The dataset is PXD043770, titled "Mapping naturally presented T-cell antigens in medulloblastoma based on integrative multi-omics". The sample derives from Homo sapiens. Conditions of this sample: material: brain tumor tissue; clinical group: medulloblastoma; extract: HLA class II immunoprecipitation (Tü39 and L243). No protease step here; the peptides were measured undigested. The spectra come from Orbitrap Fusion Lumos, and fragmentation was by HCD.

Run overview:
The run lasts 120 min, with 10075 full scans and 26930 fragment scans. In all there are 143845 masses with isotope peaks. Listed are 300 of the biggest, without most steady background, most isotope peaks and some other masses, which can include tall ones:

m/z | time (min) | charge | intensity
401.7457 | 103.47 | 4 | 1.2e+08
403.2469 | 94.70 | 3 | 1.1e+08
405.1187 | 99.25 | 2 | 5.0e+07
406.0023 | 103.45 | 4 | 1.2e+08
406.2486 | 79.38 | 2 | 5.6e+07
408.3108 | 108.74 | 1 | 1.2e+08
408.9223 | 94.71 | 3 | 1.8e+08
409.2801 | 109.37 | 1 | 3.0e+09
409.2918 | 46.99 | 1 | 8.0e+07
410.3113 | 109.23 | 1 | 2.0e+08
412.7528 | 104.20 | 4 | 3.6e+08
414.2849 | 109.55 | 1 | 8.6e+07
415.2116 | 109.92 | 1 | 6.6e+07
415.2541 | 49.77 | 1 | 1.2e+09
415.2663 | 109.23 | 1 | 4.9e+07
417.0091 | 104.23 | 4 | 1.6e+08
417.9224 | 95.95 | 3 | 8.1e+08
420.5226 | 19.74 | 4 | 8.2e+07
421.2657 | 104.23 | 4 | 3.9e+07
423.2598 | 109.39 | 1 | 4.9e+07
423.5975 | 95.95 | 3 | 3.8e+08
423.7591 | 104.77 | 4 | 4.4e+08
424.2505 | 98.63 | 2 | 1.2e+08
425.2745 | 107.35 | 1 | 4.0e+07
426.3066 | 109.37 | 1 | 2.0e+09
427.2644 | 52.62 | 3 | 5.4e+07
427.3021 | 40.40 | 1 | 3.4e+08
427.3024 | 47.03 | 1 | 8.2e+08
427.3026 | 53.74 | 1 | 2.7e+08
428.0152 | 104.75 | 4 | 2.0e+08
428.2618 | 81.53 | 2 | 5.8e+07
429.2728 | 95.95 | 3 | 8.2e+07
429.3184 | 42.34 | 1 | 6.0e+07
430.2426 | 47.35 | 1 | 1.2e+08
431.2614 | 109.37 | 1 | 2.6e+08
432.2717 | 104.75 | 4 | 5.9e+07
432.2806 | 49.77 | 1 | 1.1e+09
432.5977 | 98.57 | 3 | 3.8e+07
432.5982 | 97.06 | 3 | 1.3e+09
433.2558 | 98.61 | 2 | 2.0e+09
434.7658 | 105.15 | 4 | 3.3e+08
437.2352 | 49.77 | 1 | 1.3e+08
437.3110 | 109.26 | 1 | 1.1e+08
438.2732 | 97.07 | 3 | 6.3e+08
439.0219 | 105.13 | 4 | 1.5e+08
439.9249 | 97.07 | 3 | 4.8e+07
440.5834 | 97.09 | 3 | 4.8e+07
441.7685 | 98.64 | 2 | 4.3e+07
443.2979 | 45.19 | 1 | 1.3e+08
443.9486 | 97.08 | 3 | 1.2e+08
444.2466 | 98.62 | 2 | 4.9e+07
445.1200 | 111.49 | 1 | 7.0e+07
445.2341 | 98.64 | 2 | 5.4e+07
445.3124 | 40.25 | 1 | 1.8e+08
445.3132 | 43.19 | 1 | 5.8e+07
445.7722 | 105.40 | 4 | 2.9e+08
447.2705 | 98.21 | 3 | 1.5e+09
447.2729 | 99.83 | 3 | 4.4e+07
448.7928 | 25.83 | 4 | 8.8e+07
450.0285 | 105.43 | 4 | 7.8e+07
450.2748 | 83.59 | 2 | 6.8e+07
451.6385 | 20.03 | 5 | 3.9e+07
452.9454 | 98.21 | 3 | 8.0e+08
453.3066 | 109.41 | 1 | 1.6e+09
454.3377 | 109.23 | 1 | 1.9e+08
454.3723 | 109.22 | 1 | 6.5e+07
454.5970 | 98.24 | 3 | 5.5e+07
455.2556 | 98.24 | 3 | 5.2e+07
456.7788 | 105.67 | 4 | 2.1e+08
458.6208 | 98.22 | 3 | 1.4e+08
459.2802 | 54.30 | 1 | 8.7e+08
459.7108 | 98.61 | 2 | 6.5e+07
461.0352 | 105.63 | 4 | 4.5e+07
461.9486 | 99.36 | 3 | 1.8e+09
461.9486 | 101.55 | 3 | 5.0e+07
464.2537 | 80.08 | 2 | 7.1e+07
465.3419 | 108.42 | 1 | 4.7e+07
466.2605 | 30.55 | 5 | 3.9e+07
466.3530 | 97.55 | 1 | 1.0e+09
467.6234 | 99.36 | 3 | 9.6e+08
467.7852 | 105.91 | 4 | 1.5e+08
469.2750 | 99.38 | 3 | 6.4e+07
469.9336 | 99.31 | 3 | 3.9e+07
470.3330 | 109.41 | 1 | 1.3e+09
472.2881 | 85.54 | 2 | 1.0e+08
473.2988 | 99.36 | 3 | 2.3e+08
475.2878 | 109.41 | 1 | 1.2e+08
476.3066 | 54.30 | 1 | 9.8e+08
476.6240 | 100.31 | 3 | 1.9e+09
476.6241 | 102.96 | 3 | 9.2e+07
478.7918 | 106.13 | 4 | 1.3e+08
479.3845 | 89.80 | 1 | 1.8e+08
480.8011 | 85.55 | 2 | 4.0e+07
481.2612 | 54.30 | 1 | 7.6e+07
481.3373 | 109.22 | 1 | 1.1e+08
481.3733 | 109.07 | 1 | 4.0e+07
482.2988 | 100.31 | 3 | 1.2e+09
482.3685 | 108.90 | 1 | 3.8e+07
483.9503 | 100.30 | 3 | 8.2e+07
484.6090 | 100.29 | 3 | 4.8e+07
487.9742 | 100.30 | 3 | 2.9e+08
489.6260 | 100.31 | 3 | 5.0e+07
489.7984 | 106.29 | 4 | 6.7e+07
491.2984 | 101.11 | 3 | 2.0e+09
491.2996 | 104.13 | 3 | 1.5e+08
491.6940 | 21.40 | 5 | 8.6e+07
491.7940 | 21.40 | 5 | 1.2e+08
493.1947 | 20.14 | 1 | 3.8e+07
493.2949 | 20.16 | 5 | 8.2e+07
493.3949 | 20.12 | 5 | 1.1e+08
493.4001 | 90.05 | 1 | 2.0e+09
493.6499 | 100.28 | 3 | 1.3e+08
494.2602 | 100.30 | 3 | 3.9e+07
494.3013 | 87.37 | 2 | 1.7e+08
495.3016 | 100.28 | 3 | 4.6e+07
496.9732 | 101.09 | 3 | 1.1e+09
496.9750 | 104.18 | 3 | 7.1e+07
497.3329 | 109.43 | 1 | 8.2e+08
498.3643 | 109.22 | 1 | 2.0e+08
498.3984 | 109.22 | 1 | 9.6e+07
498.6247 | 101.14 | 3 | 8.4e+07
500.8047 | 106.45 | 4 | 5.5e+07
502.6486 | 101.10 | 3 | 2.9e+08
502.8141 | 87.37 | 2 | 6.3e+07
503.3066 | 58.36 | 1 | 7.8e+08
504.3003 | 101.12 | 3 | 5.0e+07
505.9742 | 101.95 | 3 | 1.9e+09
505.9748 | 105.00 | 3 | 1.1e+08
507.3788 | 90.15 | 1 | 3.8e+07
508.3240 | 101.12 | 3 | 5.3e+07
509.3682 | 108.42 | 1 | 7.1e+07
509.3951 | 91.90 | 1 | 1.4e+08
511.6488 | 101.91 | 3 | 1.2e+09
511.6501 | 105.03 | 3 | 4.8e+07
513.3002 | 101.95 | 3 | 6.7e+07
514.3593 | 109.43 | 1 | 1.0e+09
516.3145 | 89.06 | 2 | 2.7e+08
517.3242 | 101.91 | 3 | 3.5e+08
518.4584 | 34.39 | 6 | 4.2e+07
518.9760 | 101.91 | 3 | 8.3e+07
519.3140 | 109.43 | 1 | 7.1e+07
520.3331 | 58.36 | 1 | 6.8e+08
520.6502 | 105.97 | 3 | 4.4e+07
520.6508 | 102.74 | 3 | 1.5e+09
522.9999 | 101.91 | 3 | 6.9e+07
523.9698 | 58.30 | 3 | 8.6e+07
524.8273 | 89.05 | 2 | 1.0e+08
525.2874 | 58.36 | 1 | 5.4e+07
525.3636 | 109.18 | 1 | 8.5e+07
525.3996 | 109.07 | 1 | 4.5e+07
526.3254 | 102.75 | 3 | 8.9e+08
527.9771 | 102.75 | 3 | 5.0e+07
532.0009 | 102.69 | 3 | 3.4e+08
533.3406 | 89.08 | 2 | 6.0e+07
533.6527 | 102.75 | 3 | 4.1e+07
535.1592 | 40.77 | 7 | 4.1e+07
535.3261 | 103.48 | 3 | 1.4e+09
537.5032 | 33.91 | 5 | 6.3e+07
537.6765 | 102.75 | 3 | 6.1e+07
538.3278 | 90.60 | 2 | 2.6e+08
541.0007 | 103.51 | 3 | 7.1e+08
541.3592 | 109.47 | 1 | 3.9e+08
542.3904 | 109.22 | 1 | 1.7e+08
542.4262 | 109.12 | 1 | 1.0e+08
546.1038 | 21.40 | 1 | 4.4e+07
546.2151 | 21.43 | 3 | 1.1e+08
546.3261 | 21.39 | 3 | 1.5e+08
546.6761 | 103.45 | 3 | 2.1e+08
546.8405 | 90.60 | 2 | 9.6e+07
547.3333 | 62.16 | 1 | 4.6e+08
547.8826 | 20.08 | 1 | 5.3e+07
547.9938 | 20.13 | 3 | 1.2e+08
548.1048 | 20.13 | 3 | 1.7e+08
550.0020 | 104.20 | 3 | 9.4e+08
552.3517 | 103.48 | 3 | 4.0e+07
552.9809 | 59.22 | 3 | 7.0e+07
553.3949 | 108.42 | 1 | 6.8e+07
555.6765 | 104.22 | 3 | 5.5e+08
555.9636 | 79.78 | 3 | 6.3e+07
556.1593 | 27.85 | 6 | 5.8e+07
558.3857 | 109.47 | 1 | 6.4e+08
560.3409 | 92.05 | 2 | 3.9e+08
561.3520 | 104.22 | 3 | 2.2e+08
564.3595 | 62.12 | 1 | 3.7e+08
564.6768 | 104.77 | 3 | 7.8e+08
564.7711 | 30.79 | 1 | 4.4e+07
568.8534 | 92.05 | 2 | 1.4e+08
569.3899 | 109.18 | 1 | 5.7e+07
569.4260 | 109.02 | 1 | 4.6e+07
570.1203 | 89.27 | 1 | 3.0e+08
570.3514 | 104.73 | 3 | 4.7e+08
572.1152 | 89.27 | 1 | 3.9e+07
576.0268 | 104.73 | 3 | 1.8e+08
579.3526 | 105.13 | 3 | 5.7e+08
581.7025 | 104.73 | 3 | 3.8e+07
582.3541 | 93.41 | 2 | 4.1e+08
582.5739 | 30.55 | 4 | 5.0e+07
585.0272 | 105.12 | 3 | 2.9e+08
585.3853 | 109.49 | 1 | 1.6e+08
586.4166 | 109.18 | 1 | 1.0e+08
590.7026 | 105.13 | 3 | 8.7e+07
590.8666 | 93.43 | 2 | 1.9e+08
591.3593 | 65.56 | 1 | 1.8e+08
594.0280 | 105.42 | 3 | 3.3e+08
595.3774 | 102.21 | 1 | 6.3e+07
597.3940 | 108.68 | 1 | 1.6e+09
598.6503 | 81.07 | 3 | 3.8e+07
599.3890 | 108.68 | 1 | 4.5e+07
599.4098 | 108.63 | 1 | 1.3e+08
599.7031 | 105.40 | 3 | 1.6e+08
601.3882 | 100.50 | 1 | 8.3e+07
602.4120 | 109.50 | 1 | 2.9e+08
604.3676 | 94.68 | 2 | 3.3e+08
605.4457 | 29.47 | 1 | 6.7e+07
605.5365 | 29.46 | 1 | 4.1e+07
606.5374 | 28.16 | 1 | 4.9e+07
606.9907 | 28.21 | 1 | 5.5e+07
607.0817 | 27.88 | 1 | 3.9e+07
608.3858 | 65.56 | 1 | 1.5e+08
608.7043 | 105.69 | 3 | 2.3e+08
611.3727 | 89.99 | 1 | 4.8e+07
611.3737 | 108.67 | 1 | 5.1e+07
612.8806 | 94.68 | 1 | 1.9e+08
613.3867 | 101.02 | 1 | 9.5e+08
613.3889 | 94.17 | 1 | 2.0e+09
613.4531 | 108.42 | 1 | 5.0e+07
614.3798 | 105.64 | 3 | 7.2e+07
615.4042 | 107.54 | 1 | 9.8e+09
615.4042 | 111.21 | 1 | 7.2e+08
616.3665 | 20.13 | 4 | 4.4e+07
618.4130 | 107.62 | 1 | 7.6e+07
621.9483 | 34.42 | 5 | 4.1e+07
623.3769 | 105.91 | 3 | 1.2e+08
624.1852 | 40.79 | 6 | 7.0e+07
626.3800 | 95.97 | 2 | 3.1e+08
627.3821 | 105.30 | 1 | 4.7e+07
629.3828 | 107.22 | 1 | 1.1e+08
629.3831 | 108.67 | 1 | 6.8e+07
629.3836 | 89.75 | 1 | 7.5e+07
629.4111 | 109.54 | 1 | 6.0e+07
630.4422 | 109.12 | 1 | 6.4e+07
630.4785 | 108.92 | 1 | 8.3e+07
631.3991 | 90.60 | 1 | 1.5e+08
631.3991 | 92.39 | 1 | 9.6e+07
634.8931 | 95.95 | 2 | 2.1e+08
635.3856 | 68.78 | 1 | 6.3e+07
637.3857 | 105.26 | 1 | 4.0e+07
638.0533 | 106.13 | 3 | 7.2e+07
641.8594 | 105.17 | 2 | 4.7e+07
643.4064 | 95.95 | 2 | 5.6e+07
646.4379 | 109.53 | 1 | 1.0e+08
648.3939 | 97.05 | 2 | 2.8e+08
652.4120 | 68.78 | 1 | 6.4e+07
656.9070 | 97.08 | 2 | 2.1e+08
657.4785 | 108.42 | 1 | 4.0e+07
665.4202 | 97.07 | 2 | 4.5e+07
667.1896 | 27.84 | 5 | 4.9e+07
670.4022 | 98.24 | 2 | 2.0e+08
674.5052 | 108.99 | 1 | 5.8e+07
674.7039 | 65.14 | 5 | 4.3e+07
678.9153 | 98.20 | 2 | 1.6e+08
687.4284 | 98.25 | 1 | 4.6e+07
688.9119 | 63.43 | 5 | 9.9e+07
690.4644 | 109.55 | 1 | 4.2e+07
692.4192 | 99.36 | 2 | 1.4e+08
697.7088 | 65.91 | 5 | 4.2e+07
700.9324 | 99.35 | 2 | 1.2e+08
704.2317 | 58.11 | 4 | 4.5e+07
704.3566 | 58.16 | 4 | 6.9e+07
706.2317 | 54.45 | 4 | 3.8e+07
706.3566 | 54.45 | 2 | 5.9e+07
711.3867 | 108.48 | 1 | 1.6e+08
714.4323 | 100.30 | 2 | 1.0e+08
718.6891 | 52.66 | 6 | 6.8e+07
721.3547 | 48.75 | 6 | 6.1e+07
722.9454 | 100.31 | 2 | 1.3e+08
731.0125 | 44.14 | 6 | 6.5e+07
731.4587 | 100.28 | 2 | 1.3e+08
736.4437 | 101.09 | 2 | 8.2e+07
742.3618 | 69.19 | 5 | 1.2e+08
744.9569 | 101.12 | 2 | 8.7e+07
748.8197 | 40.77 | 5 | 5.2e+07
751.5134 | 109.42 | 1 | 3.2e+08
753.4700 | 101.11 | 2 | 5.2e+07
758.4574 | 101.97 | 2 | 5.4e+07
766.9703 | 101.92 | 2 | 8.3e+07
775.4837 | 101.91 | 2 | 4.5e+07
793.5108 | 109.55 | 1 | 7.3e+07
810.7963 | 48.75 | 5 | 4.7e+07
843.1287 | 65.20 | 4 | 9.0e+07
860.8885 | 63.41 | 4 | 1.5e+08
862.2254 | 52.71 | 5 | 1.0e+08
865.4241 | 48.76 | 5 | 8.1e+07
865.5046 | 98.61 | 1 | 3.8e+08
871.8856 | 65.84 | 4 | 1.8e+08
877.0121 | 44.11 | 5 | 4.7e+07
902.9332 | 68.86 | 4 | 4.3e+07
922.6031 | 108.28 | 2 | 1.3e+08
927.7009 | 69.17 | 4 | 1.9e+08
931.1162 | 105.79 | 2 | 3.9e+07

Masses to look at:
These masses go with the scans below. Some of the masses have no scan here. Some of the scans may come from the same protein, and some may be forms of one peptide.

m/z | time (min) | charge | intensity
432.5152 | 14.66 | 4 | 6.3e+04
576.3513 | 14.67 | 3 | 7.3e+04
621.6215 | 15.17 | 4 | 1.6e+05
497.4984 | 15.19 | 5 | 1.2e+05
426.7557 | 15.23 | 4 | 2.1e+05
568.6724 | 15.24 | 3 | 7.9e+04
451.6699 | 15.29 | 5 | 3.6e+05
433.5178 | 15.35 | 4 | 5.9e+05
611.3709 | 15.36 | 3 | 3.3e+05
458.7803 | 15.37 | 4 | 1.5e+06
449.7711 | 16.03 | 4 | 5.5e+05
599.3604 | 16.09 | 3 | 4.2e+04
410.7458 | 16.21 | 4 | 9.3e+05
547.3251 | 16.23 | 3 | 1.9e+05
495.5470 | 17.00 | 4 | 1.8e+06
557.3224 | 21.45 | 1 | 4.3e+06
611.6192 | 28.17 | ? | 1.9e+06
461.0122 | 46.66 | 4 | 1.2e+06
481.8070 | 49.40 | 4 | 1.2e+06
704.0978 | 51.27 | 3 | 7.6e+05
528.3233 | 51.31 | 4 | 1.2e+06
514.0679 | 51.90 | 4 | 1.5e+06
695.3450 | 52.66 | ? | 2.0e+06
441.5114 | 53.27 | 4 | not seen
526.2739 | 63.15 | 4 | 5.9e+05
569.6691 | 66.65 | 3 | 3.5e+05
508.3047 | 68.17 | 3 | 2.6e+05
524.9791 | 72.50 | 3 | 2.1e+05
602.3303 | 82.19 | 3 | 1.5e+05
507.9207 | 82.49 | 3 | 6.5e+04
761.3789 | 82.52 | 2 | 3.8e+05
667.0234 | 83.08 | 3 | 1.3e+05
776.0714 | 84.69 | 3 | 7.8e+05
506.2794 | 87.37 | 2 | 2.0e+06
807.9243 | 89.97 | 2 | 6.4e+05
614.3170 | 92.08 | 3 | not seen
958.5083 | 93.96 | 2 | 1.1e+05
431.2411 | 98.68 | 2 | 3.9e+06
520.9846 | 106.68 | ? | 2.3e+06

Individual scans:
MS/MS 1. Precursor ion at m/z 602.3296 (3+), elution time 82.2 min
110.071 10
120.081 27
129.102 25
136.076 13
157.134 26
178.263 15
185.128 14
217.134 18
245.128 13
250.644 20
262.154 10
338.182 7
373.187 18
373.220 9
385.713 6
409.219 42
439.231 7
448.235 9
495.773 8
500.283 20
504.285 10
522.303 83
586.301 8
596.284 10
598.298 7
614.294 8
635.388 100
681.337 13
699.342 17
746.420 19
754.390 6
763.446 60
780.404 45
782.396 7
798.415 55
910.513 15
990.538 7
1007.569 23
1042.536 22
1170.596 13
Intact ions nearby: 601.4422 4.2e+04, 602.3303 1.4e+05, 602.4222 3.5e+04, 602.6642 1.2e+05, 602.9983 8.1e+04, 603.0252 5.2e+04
Possible identities:
1. ALEFHTVPFQLLARY | 0.99
Peak labels:
y5: 635.39
y4: 522.30
y6: 763.45
b7: 798.42
b7-H2O: 780.40
y3: 409.22
Imm-F: 120.08
a2: 157.13
y8: 1007.57
b9: 1042.54
PF-CO internal: 217.13
PFQ internal: 373.19
b6: 699.34
y7: 910.51
b2: 185.13
b6-H2O: 681.34
Imm-Y: 136.08
PF internal: 245.13
b10: 1170.60
Imm-H: 110.07
y8²⁺: 504.29
b8²⁺: 448.24
y8-NH3²⁺: 495.77
b8-H2O²⁺: 439.23
b5: 598.30
y8-NH3: 990.54
y2: 338.18

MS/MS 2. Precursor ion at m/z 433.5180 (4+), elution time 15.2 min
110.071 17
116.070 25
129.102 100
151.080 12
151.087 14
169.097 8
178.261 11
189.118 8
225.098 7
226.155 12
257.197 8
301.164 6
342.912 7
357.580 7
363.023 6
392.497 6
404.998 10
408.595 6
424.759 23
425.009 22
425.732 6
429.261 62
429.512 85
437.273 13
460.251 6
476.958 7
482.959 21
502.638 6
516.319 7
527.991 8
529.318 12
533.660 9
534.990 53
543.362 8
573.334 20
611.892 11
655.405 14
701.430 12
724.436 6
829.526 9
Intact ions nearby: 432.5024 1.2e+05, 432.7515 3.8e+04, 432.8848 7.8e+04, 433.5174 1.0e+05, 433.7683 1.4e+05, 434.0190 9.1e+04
Possible identities:
1. KGVHSHKKKKIRTSP | 0.99
Peak labels:
prec-NH3⁴⁺ iso1: 429.51
prec-NH3⁴⁺: 429.26
y14³⁺: 534.99
y1: 116.07
y12³⁺: 482.96
y5: 573.33
Imm-H: 110.07
y11²⁺: 655.41
y11³⁺: 437.27
y6: 701.43
y10²⁺: 611.89
y7: 829.53
y9²⁺: 543.36
b2-NH3: 169.10
a3: 257.20
HS internal: 225.10
y4: 460.25

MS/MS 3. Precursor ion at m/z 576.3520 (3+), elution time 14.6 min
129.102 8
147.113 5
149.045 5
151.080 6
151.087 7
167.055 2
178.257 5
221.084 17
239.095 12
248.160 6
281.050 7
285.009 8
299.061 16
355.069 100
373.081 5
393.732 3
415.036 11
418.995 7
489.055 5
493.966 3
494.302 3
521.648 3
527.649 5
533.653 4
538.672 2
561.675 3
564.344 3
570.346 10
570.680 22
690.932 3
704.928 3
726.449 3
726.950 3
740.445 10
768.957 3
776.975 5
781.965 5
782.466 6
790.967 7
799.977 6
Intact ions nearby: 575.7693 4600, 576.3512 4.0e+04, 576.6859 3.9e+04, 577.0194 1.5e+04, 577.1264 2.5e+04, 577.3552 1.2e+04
Possible identities:
1. RKSTGGKAPRKQLATK | 0.90
Peak labels:
prec-NH3³⁺: 570.68
b14²⁺: 740.45
prec-H2O³⁺: 570.35
y1-H2O: 129.10
b15²⁺: 790.97
b15-H2O²⁺ iso1: 782.47
y2: 248.16
b15-H2O²⁺: 781.97
y1: 147.11
b8²⁺: 393.73
b13²⁺: 704.93

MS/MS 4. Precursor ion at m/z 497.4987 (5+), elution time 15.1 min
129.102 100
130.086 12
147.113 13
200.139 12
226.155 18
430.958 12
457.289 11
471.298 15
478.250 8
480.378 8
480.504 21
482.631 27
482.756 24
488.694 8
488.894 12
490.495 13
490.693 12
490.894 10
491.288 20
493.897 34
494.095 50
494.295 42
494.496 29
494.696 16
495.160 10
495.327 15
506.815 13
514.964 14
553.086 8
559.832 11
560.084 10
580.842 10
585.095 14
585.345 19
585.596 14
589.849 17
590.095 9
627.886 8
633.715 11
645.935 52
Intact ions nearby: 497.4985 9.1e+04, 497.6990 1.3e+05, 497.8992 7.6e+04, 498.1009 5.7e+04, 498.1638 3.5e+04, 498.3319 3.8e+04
Possible identities:
1. ARTKQTARKSTGGKAPRKQLATK | 0.90
Peak labels:
y1-H2O: 129.10
prec-NH3⁵⁺: 494.10
prec-NH3⁵⁺ iso1: 494.30
prec-H2O⁵⁺: 493.90
prec-NH3⁵⁺ iso2: 494.50
b14³⁺: 491.29
b5: 585.35
prec-NH3⁵⁺ iso3: 494.70
y8²⁺: 471.30
b15³⁺: 514.96
y9²⁺: 506.82
y1: 147.11
y1-NH3: 130.09
y18³⁺: 633.72
b4: 457.29
y12²⁺: 627.89

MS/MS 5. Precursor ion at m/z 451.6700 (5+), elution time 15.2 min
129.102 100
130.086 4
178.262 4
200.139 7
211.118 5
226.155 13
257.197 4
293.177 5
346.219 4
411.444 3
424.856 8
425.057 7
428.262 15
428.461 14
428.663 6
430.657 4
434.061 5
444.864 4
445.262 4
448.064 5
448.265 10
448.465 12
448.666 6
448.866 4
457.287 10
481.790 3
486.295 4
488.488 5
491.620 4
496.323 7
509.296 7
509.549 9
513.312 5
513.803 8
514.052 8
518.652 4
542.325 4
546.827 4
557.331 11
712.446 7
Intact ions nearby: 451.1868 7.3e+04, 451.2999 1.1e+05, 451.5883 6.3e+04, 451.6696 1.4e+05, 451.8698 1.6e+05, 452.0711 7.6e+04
Relative to scan 4, the neutral mass is about 229.14 Da lighter. Recurring here: that scan's b4. Moved by the same mass, divided by the ion's charge: that scan's y12²⁺ to 513.31 (y10²⁺ here), y18³⁺ to 557.33 (y16³⁺ here).
Possible identities:
1. ARTKQTARKSTGGKAPRKQLA | 0.60
Peak labels:
prec-NH3⁵⁺ iso1: 448.47
y16³⁺: 557.33
b4: 457.29
prec-NH3⁵⁺: 448.27
y6: 712.45
prec-NH3⁵⁺ iso2: 448.67
b2-NH3: 211.12
b5²⁺: 293.18
prec-H2O⁵⁺: 448.06
y10²⁺: 513.31
prec-NH3⁵⁺ iso3: 448.87

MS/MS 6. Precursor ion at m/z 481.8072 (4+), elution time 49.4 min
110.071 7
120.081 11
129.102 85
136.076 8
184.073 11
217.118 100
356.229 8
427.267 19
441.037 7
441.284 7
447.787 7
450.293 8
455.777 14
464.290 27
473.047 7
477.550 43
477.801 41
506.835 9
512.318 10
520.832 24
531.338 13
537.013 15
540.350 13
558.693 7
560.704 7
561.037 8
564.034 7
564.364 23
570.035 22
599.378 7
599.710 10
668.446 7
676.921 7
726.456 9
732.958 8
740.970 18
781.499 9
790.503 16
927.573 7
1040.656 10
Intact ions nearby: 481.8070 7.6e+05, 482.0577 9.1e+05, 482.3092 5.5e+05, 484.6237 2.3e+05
Possible identities:
1. KKSRLSNLIKLAQKVPT | 0.90
Peak labels:
y2: 217.12
b2²⁺: 129.10
prec-NH3⁴⁺: 477.55
prec-NH3⁴⁺ iso1: 477.80
b8²⁺: 464.29
b9²⁺: 520.83
b15³⁺: 570.04
AQKV internal: 427.27
b13²⁺: 740.97
b14³⁺: 537.01
b8-NH3²⁺: 455.78
y16³⁺ iso1: 599.71
b9: 1040.66
b9-NH3²⁺: 512.32
QKV internal: 356.23
y16³⁺: 599.38
b8: 927.57
KLAQ internal: 441.28

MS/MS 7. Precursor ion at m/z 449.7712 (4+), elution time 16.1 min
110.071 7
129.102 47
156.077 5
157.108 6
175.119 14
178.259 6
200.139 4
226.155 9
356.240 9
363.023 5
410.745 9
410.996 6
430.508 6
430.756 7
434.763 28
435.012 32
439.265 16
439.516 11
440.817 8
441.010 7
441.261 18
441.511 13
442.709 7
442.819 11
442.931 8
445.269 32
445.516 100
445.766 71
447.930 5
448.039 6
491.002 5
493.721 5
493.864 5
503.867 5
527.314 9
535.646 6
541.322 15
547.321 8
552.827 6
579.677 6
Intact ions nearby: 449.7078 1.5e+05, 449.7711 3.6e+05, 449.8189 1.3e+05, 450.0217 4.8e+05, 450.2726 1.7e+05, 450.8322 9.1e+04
Possible identities:
1. RRQPKYPRKSAPRR | 0.90
Peak labels:
prec-NH3⁴⁺: 445.52
prec-NH3⁴⁺ iso1: 445.77
prec-H2O⁴⁺: 445.27
b13³⁺: 541.32
y1: 175.12
y13⁴⁺: 410.75
y13³⁺: 547.32
y13⁴⁺ iso1: 411.00
b2²⁺: 157.11

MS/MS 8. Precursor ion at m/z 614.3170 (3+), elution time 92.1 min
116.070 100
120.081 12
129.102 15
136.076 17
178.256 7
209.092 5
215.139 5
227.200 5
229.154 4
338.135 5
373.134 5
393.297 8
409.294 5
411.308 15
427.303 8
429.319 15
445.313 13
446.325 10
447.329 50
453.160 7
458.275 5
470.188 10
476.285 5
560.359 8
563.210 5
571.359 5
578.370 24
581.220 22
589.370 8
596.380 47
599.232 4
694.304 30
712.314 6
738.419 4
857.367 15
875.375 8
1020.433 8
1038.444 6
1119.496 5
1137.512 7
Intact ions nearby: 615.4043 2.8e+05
Possible identities:
1. EPEDQLYYVKFLSLP | 0.99
Peak labels:
y1: 116.07
b6-H2O: 694.30
b5-H2O: 581.22
Imm-Y: 136.08
b7-H2O: 857.37
Imm-F: 120.08
PEDQ internal: 470.19
b8-H2O: 1020.43
b7: 875.38
b4-H2O: 453.16
b9: 1137.51
b8: 1038.44
b6: 712.31
KFLS internal: 476.29
b2-H2O: 209.09
b3-H2O: 338.14
b9-H2O: 1119.50
EDQ internal: 373.13
y2: 229.15
b5: 599.23

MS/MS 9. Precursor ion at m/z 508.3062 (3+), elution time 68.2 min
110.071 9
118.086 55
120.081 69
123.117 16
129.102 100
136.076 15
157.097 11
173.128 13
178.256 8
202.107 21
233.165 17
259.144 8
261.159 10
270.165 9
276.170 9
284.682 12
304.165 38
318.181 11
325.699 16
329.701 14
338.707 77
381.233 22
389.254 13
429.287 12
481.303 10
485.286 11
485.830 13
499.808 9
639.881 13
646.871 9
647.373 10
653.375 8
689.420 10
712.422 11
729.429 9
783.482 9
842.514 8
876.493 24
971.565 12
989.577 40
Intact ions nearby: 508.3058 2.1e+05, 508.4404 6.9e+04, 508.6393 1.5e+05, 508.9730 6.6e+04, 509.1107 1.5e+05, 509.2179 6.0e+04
Possible identities:
1. VGFIFKNGKITSIV | 0.90
Peak labels:
a2: 129.10
Imm-F: 120.08
y1: 118.09
b3: 304.17
IFK internal: 389.25
y13²⁺: 712.42
GFI internal: 318.18
b2: 157.10
b12²⁺ iso1: 647.37
a3: 276.17
b12²⁺: 646.87

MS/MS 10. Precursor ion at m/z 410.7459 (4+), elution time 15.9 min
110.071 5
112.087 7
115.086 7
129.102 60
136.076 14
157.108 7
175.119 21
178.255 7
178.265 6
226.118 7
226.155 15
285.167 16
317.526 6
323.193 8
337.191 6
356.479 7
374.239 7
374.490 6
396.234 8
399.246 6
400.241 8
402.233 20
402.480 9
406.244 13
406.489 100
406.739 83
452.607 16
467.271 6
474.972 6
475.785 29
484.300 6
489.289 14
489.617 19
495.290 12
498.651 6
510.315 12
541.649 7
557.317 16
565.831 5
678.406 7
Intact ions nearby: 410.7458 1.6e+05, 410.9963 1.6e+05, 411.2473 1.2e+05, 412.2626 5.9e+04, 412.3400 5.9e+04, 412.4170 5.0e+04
Compared with scan 7, the neutral mass is about 156.10 Da lighter. Shared peaks include scan 7's y1. Shifted by that mass, divided by the ion's charge: scan 7's b13³⁺ to 489.29 (b12³⁺ here), y13³⁺ to 495.29 (y12³⁺ here).
Possible identities:
1. RQPKYPRKSAPRR | 0.90
Peak labels:
prec-NH3⁴⁺: 406.49
prec-NH3⁴⁺ iso1: 406.74
y8-NH3²⁺: 475.79
y1: 175.12
b2: 285.17
y9-NH3²⁺: 557.32
y11³⁺: 452.61
PK internal: 226.16
Imm-Y: 136.08
b12³⁺: 489.29
prec-H2O⁴⁺: 406.24
y12³⁺: 495.29
b4: 510.32
y11²⁺: 678.41
y1-H2O: 157.11
QP internal: 226.12
Imm-R-NH3: 112.09
y8²⁺: 484.30
b5²⁺: 337.19
y9²⁺: 565.83

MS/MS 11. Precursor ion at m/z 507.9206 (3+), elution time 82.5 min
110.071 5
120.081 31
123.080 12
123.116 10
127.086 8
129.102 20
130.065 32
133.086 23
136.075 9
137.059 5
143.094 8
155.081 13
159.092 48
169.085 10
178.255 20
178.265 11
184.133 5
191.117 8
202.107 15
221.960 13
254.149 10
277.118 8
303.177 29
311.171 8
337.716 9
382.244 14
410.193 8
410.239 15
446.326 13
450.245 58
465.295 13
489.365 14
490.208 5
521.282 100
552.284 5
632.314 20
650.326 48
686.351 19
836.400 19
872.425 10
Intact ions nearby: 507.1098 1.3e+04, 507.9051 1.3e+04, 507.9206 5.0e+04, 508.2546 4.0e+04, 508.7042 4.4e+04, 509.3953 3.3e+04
Possible identities:
1. GPVGVFEWEAFARG | 0.99
Peak labels:
y5: 521.28
y4: 450.25
Imm-W: 159.09
y6: 650.33
Imm-F: 120.08
y3: 303.18
y6-H2O: 632.31
y7: 836.40
b7: 686.35
b5: 410.24
a5: 382.24
b2: 155.08
b3: 254.15
b8: 872.43
b4: 311.17
FE internal: 277.12
a2: 127.09
y7-NH3²⁺: 410.19

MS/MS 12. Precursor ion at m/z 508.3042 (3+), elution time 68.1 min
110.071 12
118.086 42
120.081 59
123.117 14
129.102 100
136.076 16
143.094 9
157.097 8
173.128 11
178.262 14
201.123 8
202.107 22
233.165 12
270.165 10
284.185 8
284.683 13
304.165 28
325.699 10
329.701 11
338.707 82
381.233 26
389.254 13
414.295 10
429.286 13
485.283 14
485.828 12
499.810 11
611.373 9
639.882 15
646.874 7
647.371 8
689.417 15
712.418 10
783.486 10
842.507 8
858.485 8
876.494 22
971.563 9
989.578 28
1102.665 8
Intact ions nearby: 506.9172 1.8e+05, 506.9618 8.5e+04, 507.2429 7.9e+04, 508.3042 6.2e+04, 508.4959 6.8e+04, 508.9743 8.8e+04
Same precursor as scan 9 and at about the same time. Recurring here: that scan's b2, b3, b12²⁺, y1 and y13²⁺.
Possible identities:
1. VGFIFKNGKITSIV | 0.90
Peak labels:
a2: 129.10
Imm-F: 120.08
y1: 118.09
b3: 304.17
IFK internal: 389.25
y13²⁺: 712.42
b12²⁺ iso1: 647.37
b2: 157.10
b12²⁺: 646.87

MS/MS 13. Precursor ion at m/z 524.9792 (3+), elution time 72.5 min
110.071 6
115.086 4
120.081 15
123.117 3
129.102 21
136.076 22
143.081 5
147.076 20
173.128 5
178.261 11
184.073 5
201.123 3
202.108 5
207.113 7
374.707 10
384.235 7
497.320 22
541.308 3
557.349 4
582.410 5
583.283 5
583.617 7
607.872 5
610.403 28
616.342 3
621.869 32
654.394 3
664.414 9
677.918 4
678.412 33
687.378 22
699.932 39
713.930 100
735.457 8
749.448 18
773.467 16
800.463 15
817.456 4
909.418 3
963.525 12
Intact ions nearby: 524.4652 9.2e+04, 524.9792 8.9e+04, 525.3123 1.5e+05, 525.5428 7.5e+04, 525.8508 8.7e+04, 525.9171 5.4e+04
Possible identities:
1. RQVLIYLARELAAG | 0.99
Peak labels:
b12²⁺: 713.93
b11²⁺: 678.41
b10²⁺: 621.87
b5: 610.40
Imm-Y: 136.08
y7: 687.38
b4: 497.32
y2: 147.08
b13²⁺: 749.45
b6: 773.47
y8: 800.46
y9: 963.53
b3: 384.24
a5: 582.41
AA internal: 143.08
AA-CO internal: 115.09
b9²⁺: 557.35
y6: 616.34

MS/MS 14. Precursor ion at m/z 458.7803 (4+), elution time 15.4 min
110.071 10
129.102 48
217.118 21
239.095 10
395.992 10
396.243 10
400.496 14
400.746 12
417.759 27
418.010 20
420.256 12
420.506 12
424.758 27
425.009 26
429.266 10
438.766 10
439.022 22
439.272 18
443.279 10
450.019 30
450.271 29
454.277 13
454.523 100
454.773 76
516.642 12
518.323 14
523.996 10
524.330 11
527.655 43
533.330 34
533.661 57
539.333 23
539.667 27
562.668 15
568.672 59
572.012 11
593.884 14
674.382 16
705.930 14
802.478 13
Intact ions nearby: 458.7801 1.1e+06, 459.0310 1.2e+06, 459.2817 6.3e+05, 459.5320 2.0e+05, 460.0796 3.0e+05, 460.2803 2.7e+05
Relative to scan 2, the neutral mass is about 101.05 Da heavier. Moved by the same mass, divided by the ion's charge: that scan's y1 to 217.12 (y2 here), y5 to 674.38 (y6 here), y6 to 802.48 (y7 here), y9²⁺ to 593.88 (y10²⁺ here), y11²⁺ to 705.93 (y12²⁺ here).
Possible identities:
1. KGVHSHKKKKIRTSPT | 0.90
Peak labels:
prec-NH3⁴⁺: 454.52
prec-NH3⁴⁺ iso1: 454.77
y15³⁺: 568.67
b14³⁺ iso1: 539.67
b14³⁺: 539.33
y2: 217.12
y6: 674.38
y10²⁺: 593.88
y12²⁺: 705.93
y7: 802.48
prec-H2O⁴⁺: 454.28
y13³⁺: 516.64
Imm-H: 110.07

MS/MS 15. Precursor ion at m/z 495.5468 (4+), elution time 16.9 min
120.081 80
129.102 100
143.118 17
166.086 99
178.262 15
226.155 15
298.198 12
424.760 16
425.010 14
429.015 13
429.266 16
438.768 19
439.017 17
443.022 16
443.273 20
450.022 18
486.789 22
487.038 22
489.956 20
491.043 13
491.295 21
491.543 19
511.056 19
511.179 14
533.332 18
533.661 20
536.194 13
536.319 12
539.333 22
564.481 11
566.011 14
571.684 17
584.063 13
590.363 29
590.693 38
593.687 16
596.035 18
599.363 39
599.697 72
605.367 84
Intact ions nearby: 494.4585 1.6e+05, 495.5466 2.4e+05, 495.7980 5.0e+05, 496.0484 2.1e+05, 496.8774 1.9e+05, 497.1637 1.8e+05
Possible identities:
1. KGVHSHKKKKIRTSPTF | 0.60
Peak labels:
y1: 166.09
b16³⁺: 605.37
Imm-F: 120.08
y9²⁺: 539.33
prec-NH3⁴⁺: 491.30
prec-NH3⁴⁺ iso1: 491.54
b15³⁺: 571.68
prec-H2O⁴⁺: 491.04

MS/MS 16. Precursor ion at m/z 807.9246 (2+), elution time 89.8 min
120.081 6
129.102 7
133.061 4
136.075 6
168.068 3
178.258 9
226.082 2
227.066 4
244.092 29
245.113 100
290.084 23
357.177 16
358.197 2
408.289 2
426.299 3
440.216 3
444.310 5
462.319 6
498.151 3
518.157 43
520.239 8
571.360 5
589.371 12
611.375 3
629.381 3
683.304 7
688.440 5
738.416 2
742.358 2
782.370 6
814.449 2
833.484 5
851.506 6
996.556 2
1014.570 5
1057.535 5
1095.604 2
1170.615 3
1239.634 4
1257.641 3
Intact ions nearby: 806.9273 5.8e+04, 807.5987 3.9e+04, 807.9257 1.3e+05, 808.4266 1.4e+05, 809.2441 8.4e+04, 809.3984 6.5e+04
Possible identities:
1. DQLYYVKFLSLPE | 0.99
Peak labels:
y2: 245.11
b2: 244.09
b3: 357.18
b4: 520.24
b5: 683.30
Imm-Y: 136.08
Imm-F: 120.08
b6: 782.37
b8: 1057.54
y7: 833.48
b2-NH3: 227.07
b10-H2O: 1239.63
LYY internal: 440.22
b10: 1257.64
b9: 1170.62
y3: 358.20
b2-H2O: 226.08
y9: 1095.60

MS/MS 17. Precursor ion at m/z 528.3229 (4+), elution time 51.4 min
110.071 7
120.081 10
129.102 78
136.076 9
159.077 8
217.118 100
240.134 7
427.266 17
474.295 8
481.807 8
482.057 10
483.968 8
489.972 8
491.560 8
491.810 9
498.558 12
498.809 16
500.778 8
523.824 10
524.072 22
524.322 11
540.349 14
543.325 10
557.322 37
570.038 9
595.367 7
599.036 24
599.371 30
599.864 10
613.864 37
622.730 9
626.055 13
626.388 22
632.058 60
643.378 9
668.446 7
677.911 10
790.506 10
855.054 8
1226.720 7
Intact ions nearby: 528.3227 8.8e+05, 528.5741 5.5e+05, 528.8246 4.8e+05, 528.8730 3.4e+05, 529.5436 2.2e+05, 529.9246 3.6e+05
Relative to scan 6, the neutral mass is about 186.06 Da heavier. Shared peaks include that scan's y2 and y16³⁺. Shifted by that mass, divided by the ion's charge: scan 6's b8²⁺ to 557.32 (b10²⁺ here), b9 to 1226.72 (b11 here), b9²⁺ to 613.86 (b11²⁺ here), b14³⁺ to 599.04 (b16³⁺ here), b15³⁺ to 632.06 (b17³⁺ here).
Possible identities:
1. GEKKSRLSNLIKLAQKVPT | 0.90
Peak labels:
y2: 217.12
b17³⁺: 632.06
b10²⁺: 557.32
b11²⁺: 613.86
y16³⁺: 599.37
b16³⁺: 599.04
prec-NH3⁴⁺: 524.07
AQKV internal: 427.27
prec-NH3⁴⁺ iso1: 524.32
prec-H2O⁴⁺: 523.82
y17⁴⁺ iso1: 482.06
b12²⁺: 677.91
y6: 643.38
b13³⁺: 489.97
a2: 159.08
b9²⁺: 500.78
y17⁴⁺: 481.81
b11: 1226.72

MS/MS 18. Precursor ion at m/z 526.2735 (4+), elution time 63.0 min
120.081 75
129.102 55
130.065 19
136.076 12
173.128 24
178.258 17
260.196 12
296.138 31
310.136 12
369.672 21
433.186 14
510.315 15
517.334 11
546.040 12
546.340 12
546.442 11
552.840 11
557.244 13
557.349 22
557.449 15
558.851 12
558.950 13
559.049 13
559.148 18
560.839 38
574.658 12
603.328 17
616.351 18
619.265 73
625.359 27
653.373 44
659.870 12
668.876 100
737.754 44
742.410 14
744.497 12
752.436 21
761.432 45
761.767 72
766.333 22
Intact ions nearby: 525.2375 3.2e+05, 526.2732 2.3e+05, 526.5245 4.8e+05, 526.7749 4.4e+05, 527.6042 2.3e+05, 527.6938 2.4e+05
Possible identities:
1. M(+15.99)REWFSETFQKVKEKL | 0.99
Peak labels:
y11²⁺: 668.88
Imm-F: 120.08
b4: 619.27
y9²⁺: 560.84
y10²⁺: 625.36
b5: 766.33
y10-H2O²⁺: 616.35
y8²⁺: 510.32
b3: 433.19
y12²⁺: 742.41
y2: 260.20
b4²⁺: 310.14
y6: 744.50
y11-H2O²⁺: 659.87
y4: 517.33

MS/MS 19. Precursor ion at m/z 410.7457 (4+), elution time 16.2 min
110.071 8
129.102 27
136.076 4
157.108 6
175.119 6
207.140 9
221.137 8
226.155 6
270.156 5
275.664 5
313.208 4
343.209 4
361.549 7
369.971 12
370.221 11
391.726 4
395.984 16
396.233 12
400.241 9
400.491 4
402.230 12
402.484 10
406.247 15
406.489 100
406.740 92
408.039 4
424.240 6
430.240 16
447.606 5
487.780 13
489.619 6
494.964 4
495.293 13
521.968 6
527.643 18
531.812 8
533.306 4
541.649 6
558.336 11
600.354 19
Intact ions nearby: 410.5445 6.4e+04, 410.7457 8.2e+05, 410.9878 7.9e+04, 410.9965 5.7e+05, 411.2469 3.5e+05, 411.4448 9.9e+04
Compared with scan 7, the neutral mass is about 156.10 Da lighter. Recurring here: that scan's b2²⁺ and y1. Shifted by that mass, divided by the ion's charge: scan 7's y13³⁺ to 495.29 (y12³⁺ here).
Possible identities:
1. RRQPKYPRKSAPR | 0.99
Peak labels:
prec-NH3⁴⁺: 406.49
prec-NH3⁴⁺ iso1: 406.74
y10²⁺: 600.35
y4: 430.24
y7²⁺: 406.25
y12³⁺: 495.29
y8²⁺: 487.78
y5: 558.34
b3²⁺: 221.14
b8³⁺: 361.55
b2²⁺: 157.11
b3-NH3: 424.24
y1: 175.12
PK internal: 226.16
Imm-Y: 136.08
y3: 343.21
b8-NH3²⁺: 533.31
b2: 313.21

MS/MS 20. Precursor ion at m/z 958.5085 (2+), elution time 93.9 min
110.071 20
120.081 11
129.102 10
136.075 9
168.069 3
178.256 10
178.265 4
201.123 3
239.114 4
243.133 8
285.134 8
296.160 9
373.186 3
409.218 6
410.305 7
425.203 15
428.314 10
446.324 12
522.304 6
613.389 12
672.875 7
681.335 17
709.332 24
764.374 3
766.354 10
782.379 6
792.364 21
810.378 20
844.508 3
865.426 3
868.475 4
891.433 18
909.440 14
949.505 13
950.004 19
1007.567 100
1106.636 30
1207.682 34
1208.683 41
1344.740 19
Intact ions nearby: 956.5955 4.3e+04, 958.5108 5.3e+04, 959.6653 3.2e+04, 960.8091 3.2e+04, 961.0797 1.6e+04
Against scan 1, the neutral mass is about 111.04 Da heavier. Recurring here: that scan's y3, y4 and y8. Moved by the same mass: that scan's b2 to 296.16 (b3 here), b5 to 709.33 (b6 here), b6 to 810.38 (b7 here), b7 to 909.44 (b8 here).
Possible identities:
1. (-17.03)-QALEFHTVPFQLLARY | 0.99
Peak labels:
y8: 1007.57
y10 iso1: 1208.68
y10: 1207.68
y9: 1106.64
b6: 709.33
b7-H2O: 792.36
b7: 810.38
Imm-H: 110.07
y11: 1344.74
prec-H2O²⁺ iso1: 950.00
b8-H2O: 891.43
a6: 681.34
b4: 425.20
b8: 909.44
prec-H2O²⁺: 949.51
Imm-F: 120.08
b3: 296.16
Imm-Y: 136.08
FH internal: 285.13
LE internal: 243.13
y11²⁺: 672.88
a7: 782.38
y3: 409.22
y4: 522.30
HT internal: 239.11
PFQ internal: 373.19
TV internal: 201.12

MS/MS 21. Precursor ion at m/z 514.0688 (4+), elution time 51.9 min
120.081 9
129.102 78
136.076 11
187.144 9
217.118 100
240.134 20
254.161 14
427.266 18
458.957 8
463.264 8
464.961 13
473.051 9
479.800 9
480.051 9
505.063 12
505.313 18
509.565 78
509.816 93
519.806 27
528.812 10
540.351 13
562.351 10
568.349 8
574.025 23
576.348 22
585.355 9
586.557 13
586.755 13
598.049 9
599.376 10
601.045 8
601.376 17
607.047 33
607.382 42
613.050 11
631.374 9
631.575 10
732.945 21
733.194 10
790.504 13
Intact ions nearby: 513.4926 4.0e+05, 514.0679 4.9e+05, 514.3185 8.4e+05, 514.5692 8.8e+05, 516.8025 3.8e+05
Relative to scan 17, this peptide measures about 57.02 Da lighter. Recurring here: scan 17's y2 and y16³⁺. Shifted by that mass, divided by the ion's charge: scan 17's b10²⁺ to 528.81 (b9²⁺ here), b11²⁺ to 585.36 (b10²⁺ here), b17³⁺ to 613.05 (b16³⁺ here).
Possible identities:
1. EKKSRLSNLIKLAQKVPT | 0.60
Peak labels:
y2: 217.12
prec-NH3⁴⁺: 509.82
prec-H2O⁴⁺: 509.57
b9-H2O²⁺: 519.81
b10-H2O²⁺: 576.35
b13-NH3²⁺: 732.95
b2-H2O: 240.13
AQKV internal: 427.27
b16³⁺: 613.05
y16³⁺: 599.38
b9²⁺: 528.81
b10²⁺: 585.36
b8-H2O²⁺: 463.26

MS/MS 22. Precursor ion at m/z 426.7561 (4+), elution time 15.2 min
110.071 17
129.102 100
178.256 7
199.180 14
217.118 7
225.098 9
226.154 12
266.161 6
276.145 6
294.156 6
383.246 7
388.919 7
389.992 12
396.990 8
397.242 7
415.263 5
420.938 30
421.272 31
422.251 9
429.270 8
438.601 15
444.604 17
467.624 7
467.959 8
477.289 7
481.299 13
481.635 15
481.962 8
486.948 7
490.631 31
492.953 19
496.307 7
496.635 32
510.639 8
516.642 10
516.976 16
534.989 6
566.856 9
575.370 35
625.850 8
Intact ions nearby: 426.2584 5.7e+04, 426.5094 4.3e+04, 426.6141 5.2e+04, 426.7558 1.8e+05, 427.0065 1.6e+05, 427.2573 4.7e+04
Compared with scan 14, this peptide measures about 128.10 Da lighter. The peaks in common include that scan's y2 and y13³⁺. Moved by the same mass, divided by the ion's charge: scan 14's b14³⁺ to 496.64 (b13³⁺ here).
Possible identities:
1. GVHSHKKKKIRTSPT | 0.90
Peak labels:
a2: 129.10
b13³⁺: 496.64
Imm-H: 110.07
y13³⁺ iso1: 516.98
y13³⁺: 516.64
prec-H2O⁴⁺: 422.25
b12³⁺ iso1: 467.96
b12³⁺: 467.62
y2: 217.12
b3-H2O: 276.15
a3: 266.16
b3: 294.16

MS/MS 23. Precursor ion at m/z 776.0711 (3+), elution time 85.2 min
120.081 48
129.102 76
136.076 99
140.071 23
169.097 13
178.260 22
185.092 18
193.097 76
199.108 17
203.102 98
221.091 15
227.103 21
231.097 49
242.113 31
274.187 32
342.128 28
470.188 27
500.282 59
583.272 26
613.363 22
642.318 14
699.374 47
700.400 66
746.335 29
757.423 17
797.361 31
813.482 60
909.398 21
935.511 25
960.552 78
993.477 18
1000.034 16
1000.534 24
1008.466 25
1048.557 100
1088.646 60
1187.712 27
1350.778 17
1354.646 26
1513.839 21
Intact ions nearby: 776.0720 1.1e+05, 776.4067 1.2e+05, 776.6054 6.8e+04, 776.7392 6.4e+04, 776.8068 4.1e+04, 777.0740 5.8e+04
Possible identities:
1. TEPEDQLYYVKFLSLPEVR | 0.99
Peak labels:
y17²⁺: 1048.56
Imm-Y: 136.08
a2: 203.10
y8: 960.55
y6: 700.40
y7: 813.48
y9: 1088.65
y4: 500.28
b2: 231.10
Imm-F: 120.08
y17³⁺: 699.37
y2: 274.19
PEDQLY internal: 746.34
PED internal: 342.13
PEDQ internal: 470.19
y10: 1187.71
PEDQL internal: 583.27
y15²⁺: 935.51
y16²⁺ iso1: 1000.53
y5: 613.36
y12: 1513.84
EP internal: 227.10
y11: 1350.78
EP-CO internal: 199.11
y12²⁺: 757.42
y16²⁺: 1000.03

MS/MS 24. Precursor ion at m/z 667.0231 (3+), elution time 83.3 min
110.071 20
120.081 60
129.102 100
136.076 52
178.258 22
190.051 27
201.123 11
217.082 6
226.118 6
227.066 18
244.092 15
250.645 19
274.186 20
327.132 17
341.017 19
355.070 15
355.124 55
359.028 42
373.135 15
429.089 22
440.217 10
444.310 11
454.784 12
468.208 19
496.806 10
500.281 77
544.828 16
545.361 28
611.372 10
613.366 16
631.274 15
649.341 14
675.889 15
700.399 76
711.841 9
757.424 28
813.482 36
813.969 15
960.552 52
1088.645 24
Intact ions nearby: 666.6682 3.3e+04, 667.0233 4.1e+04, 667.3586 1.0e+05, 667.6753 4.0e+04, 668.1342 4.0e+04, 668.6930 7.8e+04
Against scan 23, this peptide measures about 327.14 Da lighter. Recurring here: scan 23's y2, y4, y5, y6, y7, y8, y9 and y12²⁺.
Possible identities:
1. EDQLYYVKFLSLPEVR | 0.99
Peak labels:
y4: 500.28
y6: 700.40
Imm-F: 120.08
b3-H2O: 355.12
y8: 960.55
Imm-Y: 136.08
y7: 813.48
y12²⁺: 757.42
y9: 1088.65
y2: 274.19
b4-H2O: 468.21
y4²⁺: 250.65
b2-H2O: 227.07
YY internal: 327.13
y5: 613.37
y9²⁺: 544.83
DQ internal: 244.09
b5-H2O: 631.27
y13²⁺: 813.97
y11²⁺: 675.89
b3: 373.14
LS internal: 201.12
LYY internal: 440.22
a2: 217.08

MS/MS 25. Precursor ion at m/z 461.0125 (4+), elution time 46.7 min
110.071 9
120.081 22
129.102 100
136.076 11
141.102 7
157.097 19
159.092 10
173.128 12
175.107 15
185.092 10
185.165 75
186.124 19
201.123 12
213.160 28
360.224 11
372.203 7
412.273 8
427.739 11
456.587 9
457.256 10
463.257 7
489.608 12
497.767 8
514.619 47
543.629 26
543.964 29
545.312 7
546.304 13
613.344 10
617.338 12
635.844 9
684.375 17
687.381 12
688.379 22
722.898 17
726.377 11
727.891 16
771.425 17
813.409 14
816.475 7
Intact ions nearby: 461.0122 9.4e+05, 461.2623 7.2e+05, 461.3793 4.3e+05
Possible identities:
1. VLSPADKTNVKAAWGKVG | 0.99
Peak labels:
a2: 185.17
y15³⁺: 514.62
y16³⁺ iso1: 543.96
b2: 213.16
y16³⁺: 543.63
y7: 688.38
GK internal: 186.12
y2-H2O: 157.10
y14²⁺: 722.90
y15²⁺: 771.43
y2: 175.11
y5: 546.30
LS-CO internal: 173.13
y6: 617.34
y13²⁺: 687.38
LS internal: 201.12
y4: 360.22
SP internal: 185.09
KAAW internal: 457.26
Imm-W: 159.09
y8: 816.48
WGK internal: 372.20

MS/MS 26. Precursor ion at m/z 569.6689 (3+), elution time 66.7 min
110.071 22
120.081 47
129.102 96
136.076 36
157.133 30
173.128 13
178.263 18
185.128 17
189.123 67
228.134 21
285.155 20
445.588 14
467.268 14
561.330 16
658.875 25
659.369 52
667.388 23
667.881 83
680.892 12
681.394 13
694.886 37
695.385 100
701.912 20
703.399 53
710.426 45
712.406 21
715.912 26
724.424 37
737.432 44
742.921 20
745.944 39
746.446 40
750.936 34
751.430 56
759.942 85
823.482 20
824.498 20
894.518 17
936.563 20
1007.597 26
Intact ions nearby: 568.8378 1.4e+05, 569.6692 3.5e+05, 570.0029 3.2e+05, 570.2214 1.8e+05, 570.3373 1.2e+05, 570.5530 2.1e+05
Possible identities:
1. NPVREVKINLNGIAIG | 0.90
Peak labels:
b6: 695.39
b14²⁺: 759.94
b12²⁺: 667.88
y2: 189.12
b14-NH3²⁺: 751.43
b12-NH3²⁺: 659.37
b13²⁺: 724.42
b14-H2O²⁺: 750.94
IA-CO internal: 157.13
b13-NH3²⁺: 715.91
b12-H2O²⁺: 658.88
a6: 667.39
IN internal: 228.13
LNG internal: 285.16
b8: 936.56
b7: 823.48
IA internal: 185.13
b4: 467.27

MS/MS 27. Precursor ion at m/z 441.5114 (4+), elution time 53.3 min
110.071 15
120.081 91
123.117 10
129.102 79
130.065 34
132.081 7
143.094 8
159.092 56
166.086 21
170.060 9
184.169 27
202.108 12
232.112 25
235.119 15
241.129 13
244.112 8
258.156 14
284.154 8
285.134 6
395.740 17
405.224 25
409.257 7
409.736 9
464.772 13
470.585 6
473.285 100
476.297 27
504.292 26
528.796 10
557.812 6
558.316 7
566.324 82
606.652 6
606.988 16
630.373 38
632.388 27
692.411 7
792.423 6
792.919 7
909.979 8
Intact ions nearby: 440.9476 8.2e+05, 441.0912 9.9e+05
Possible identities:
1. TRFVKWPRYIRLQ | 0.99
Peak labels:
y7²⁺: 473.29
Imm-F: 120.08
y8²⁺: 566.32
Imm-W: 159.09
y9²⁺: 630.37
b5: 632.39
a4: 476.30
b4: 504.29
b3: 405.22
b2: 258.16
b2-NH3: 241.13
y7-NH3²⁺: 464.77
b6²⁺: 409.74
y8-NH3²⁺ iso1: 558.32
y5: 692.41
y8-NH3²⁺: 557.81

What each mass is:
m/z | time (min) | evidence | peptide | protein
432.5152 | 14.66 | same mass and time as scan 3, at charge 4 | RKSTGGKAPRKQLATK | H3-3A (or a close relative)
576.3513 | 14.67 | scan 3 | RKSTGGKAPRKQLATK | H3-3A (or a close relative)
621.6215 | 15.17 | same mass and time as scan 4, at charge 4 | ARTKQTARKSTGGKAPRKQLATK | H3-3A (or a close relative)
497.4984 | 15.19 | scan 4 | ARTKQTARKSTGGKAPRKQLATK | H3-3A (or a close relative)
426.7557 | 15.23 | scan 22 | GVHSHKKKKIRTSPT | RPL23A
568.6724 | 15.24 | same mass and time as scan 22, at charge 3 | GVHSHKKKKIRTSPT | RPL23A
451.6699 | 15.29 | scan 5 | ARTKQTARKSTGGKAPRKQLA (uncertain) | H3-3A (or a close relative), if the peptide is right
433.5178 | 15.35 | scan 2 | KGVHSHKKKKIRTSP | RPL23A
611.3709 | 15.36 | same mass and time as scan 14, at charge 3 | KGVHSHKKKKIRTSPT | RPL23A
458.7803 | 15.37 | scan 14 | KGVHSHKKKKIRTSPT | RPL23A
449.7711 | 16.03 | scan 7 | RRQPKYPRKSAPRR | RPL23A
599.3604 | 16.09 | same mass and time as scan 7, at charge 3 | RRQPKYPRKSAPRR | RPL23A
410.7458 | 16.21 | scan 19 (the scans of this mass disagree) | RRQPKYPRKSAPR | RPL23A
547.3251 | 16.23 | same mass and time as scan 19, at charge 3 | RRQPKYPRKSAPR | RPL23A
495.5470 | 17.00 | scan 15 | KGVHSHKKKKIRTSPTF (uncertain) | RPL23A, if the peptide is right
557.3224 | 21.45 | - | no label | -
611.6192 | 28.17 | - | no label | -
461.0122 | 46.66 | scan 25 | VLSPADKTNVKAAWGKVG | HBA1 (or a close relative)
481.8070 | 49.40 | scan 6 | KKSRLSNLIKLAQKVPT | GC
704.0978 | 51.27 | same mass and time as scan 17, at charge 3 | GEKKSRLSNLIKLAQKVPT | GC
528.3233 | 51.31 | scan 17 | GEKKSRLSNLIKLAQKVPT | GC
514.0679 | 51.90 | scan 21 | EKKSRLSNLIKLAQKVPT (uncertain) | GC, if the peptide is right
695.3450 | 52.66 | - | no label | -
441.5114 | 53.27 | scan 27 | TRFVKWPRYIRLQ | RPL7A
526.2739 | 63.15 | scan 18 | M(+15.99)REWFSETFQKVKEKL | APOC1
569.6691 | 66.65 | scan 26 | NPVREVKINLNGIAIG | CPVL
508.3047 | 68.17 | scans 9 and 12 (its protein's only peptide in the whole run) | VGFIFKNGKITSIV | SDCBP (rests on one peptide)
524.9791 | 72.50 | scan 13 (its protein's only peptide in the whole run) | RQVLIYLARELAAG | CPD (rests on one peptide)
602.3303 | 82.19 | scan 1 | ALEFHTVPFQLLARY | LGALS3BP
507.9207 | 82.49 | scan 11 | GPVGVFEWEAFARG | PGK1
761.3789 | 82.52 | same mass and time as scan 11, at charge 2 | GPVGVFEWEAFARG | PGK1
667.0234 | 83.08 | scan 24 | EDQLYYVKFLSLPEVR | CPVL
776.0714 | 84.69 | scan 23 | TEPEDQLYYVKFLSLPEVR | CPVL
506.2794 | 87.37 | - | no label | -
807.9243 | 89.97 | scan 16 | DQLYYVKFLSLPE | CPVL
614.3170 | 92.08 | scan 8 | EPEDQLYYVKFLSLP | CPVL
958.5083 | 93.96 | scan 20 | (-17.03)-QALEFHTVPFQLLARY | LGALS3BP
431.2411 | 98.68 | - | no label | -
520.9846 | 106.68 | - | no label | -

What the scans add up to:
- Scans 1 and 20: 2 peptides of Galectin-3-binding protein (LGALS3BP, Q08380). These scans cover residues 379-394 of its 585 residues.
- Scans 2, 7, 10, 14, 19 and 22: 6 peptides of Large ribosomal subunit protein uL23 (RPL23A, P62750). These scans cover residues 30-45 and 55-68 of its 156 residues. Scan 15 may belong here too.
- Scans 3 and 4: 2 peptides of Histone H3.3 (H3-3A, P84243). These scans cover residues 2-24 of its 136 residues. Each could also come from a close relative. Scan 5 may belong here too.
- Scans 6 and 17: 2 peptides of Vitamin D-binding protein (GC, P02774). These scans cover residues 227-245 of its 474 residues. Scan 21 may belong here too.
- Scans 8, 16, 23, 24 and 26: 5 peptides of Probable serine carboxypeptidase CPVL (CPVL, Q9H3G5). These scans cover residues 221-236 and 321-339 of its 476 residues.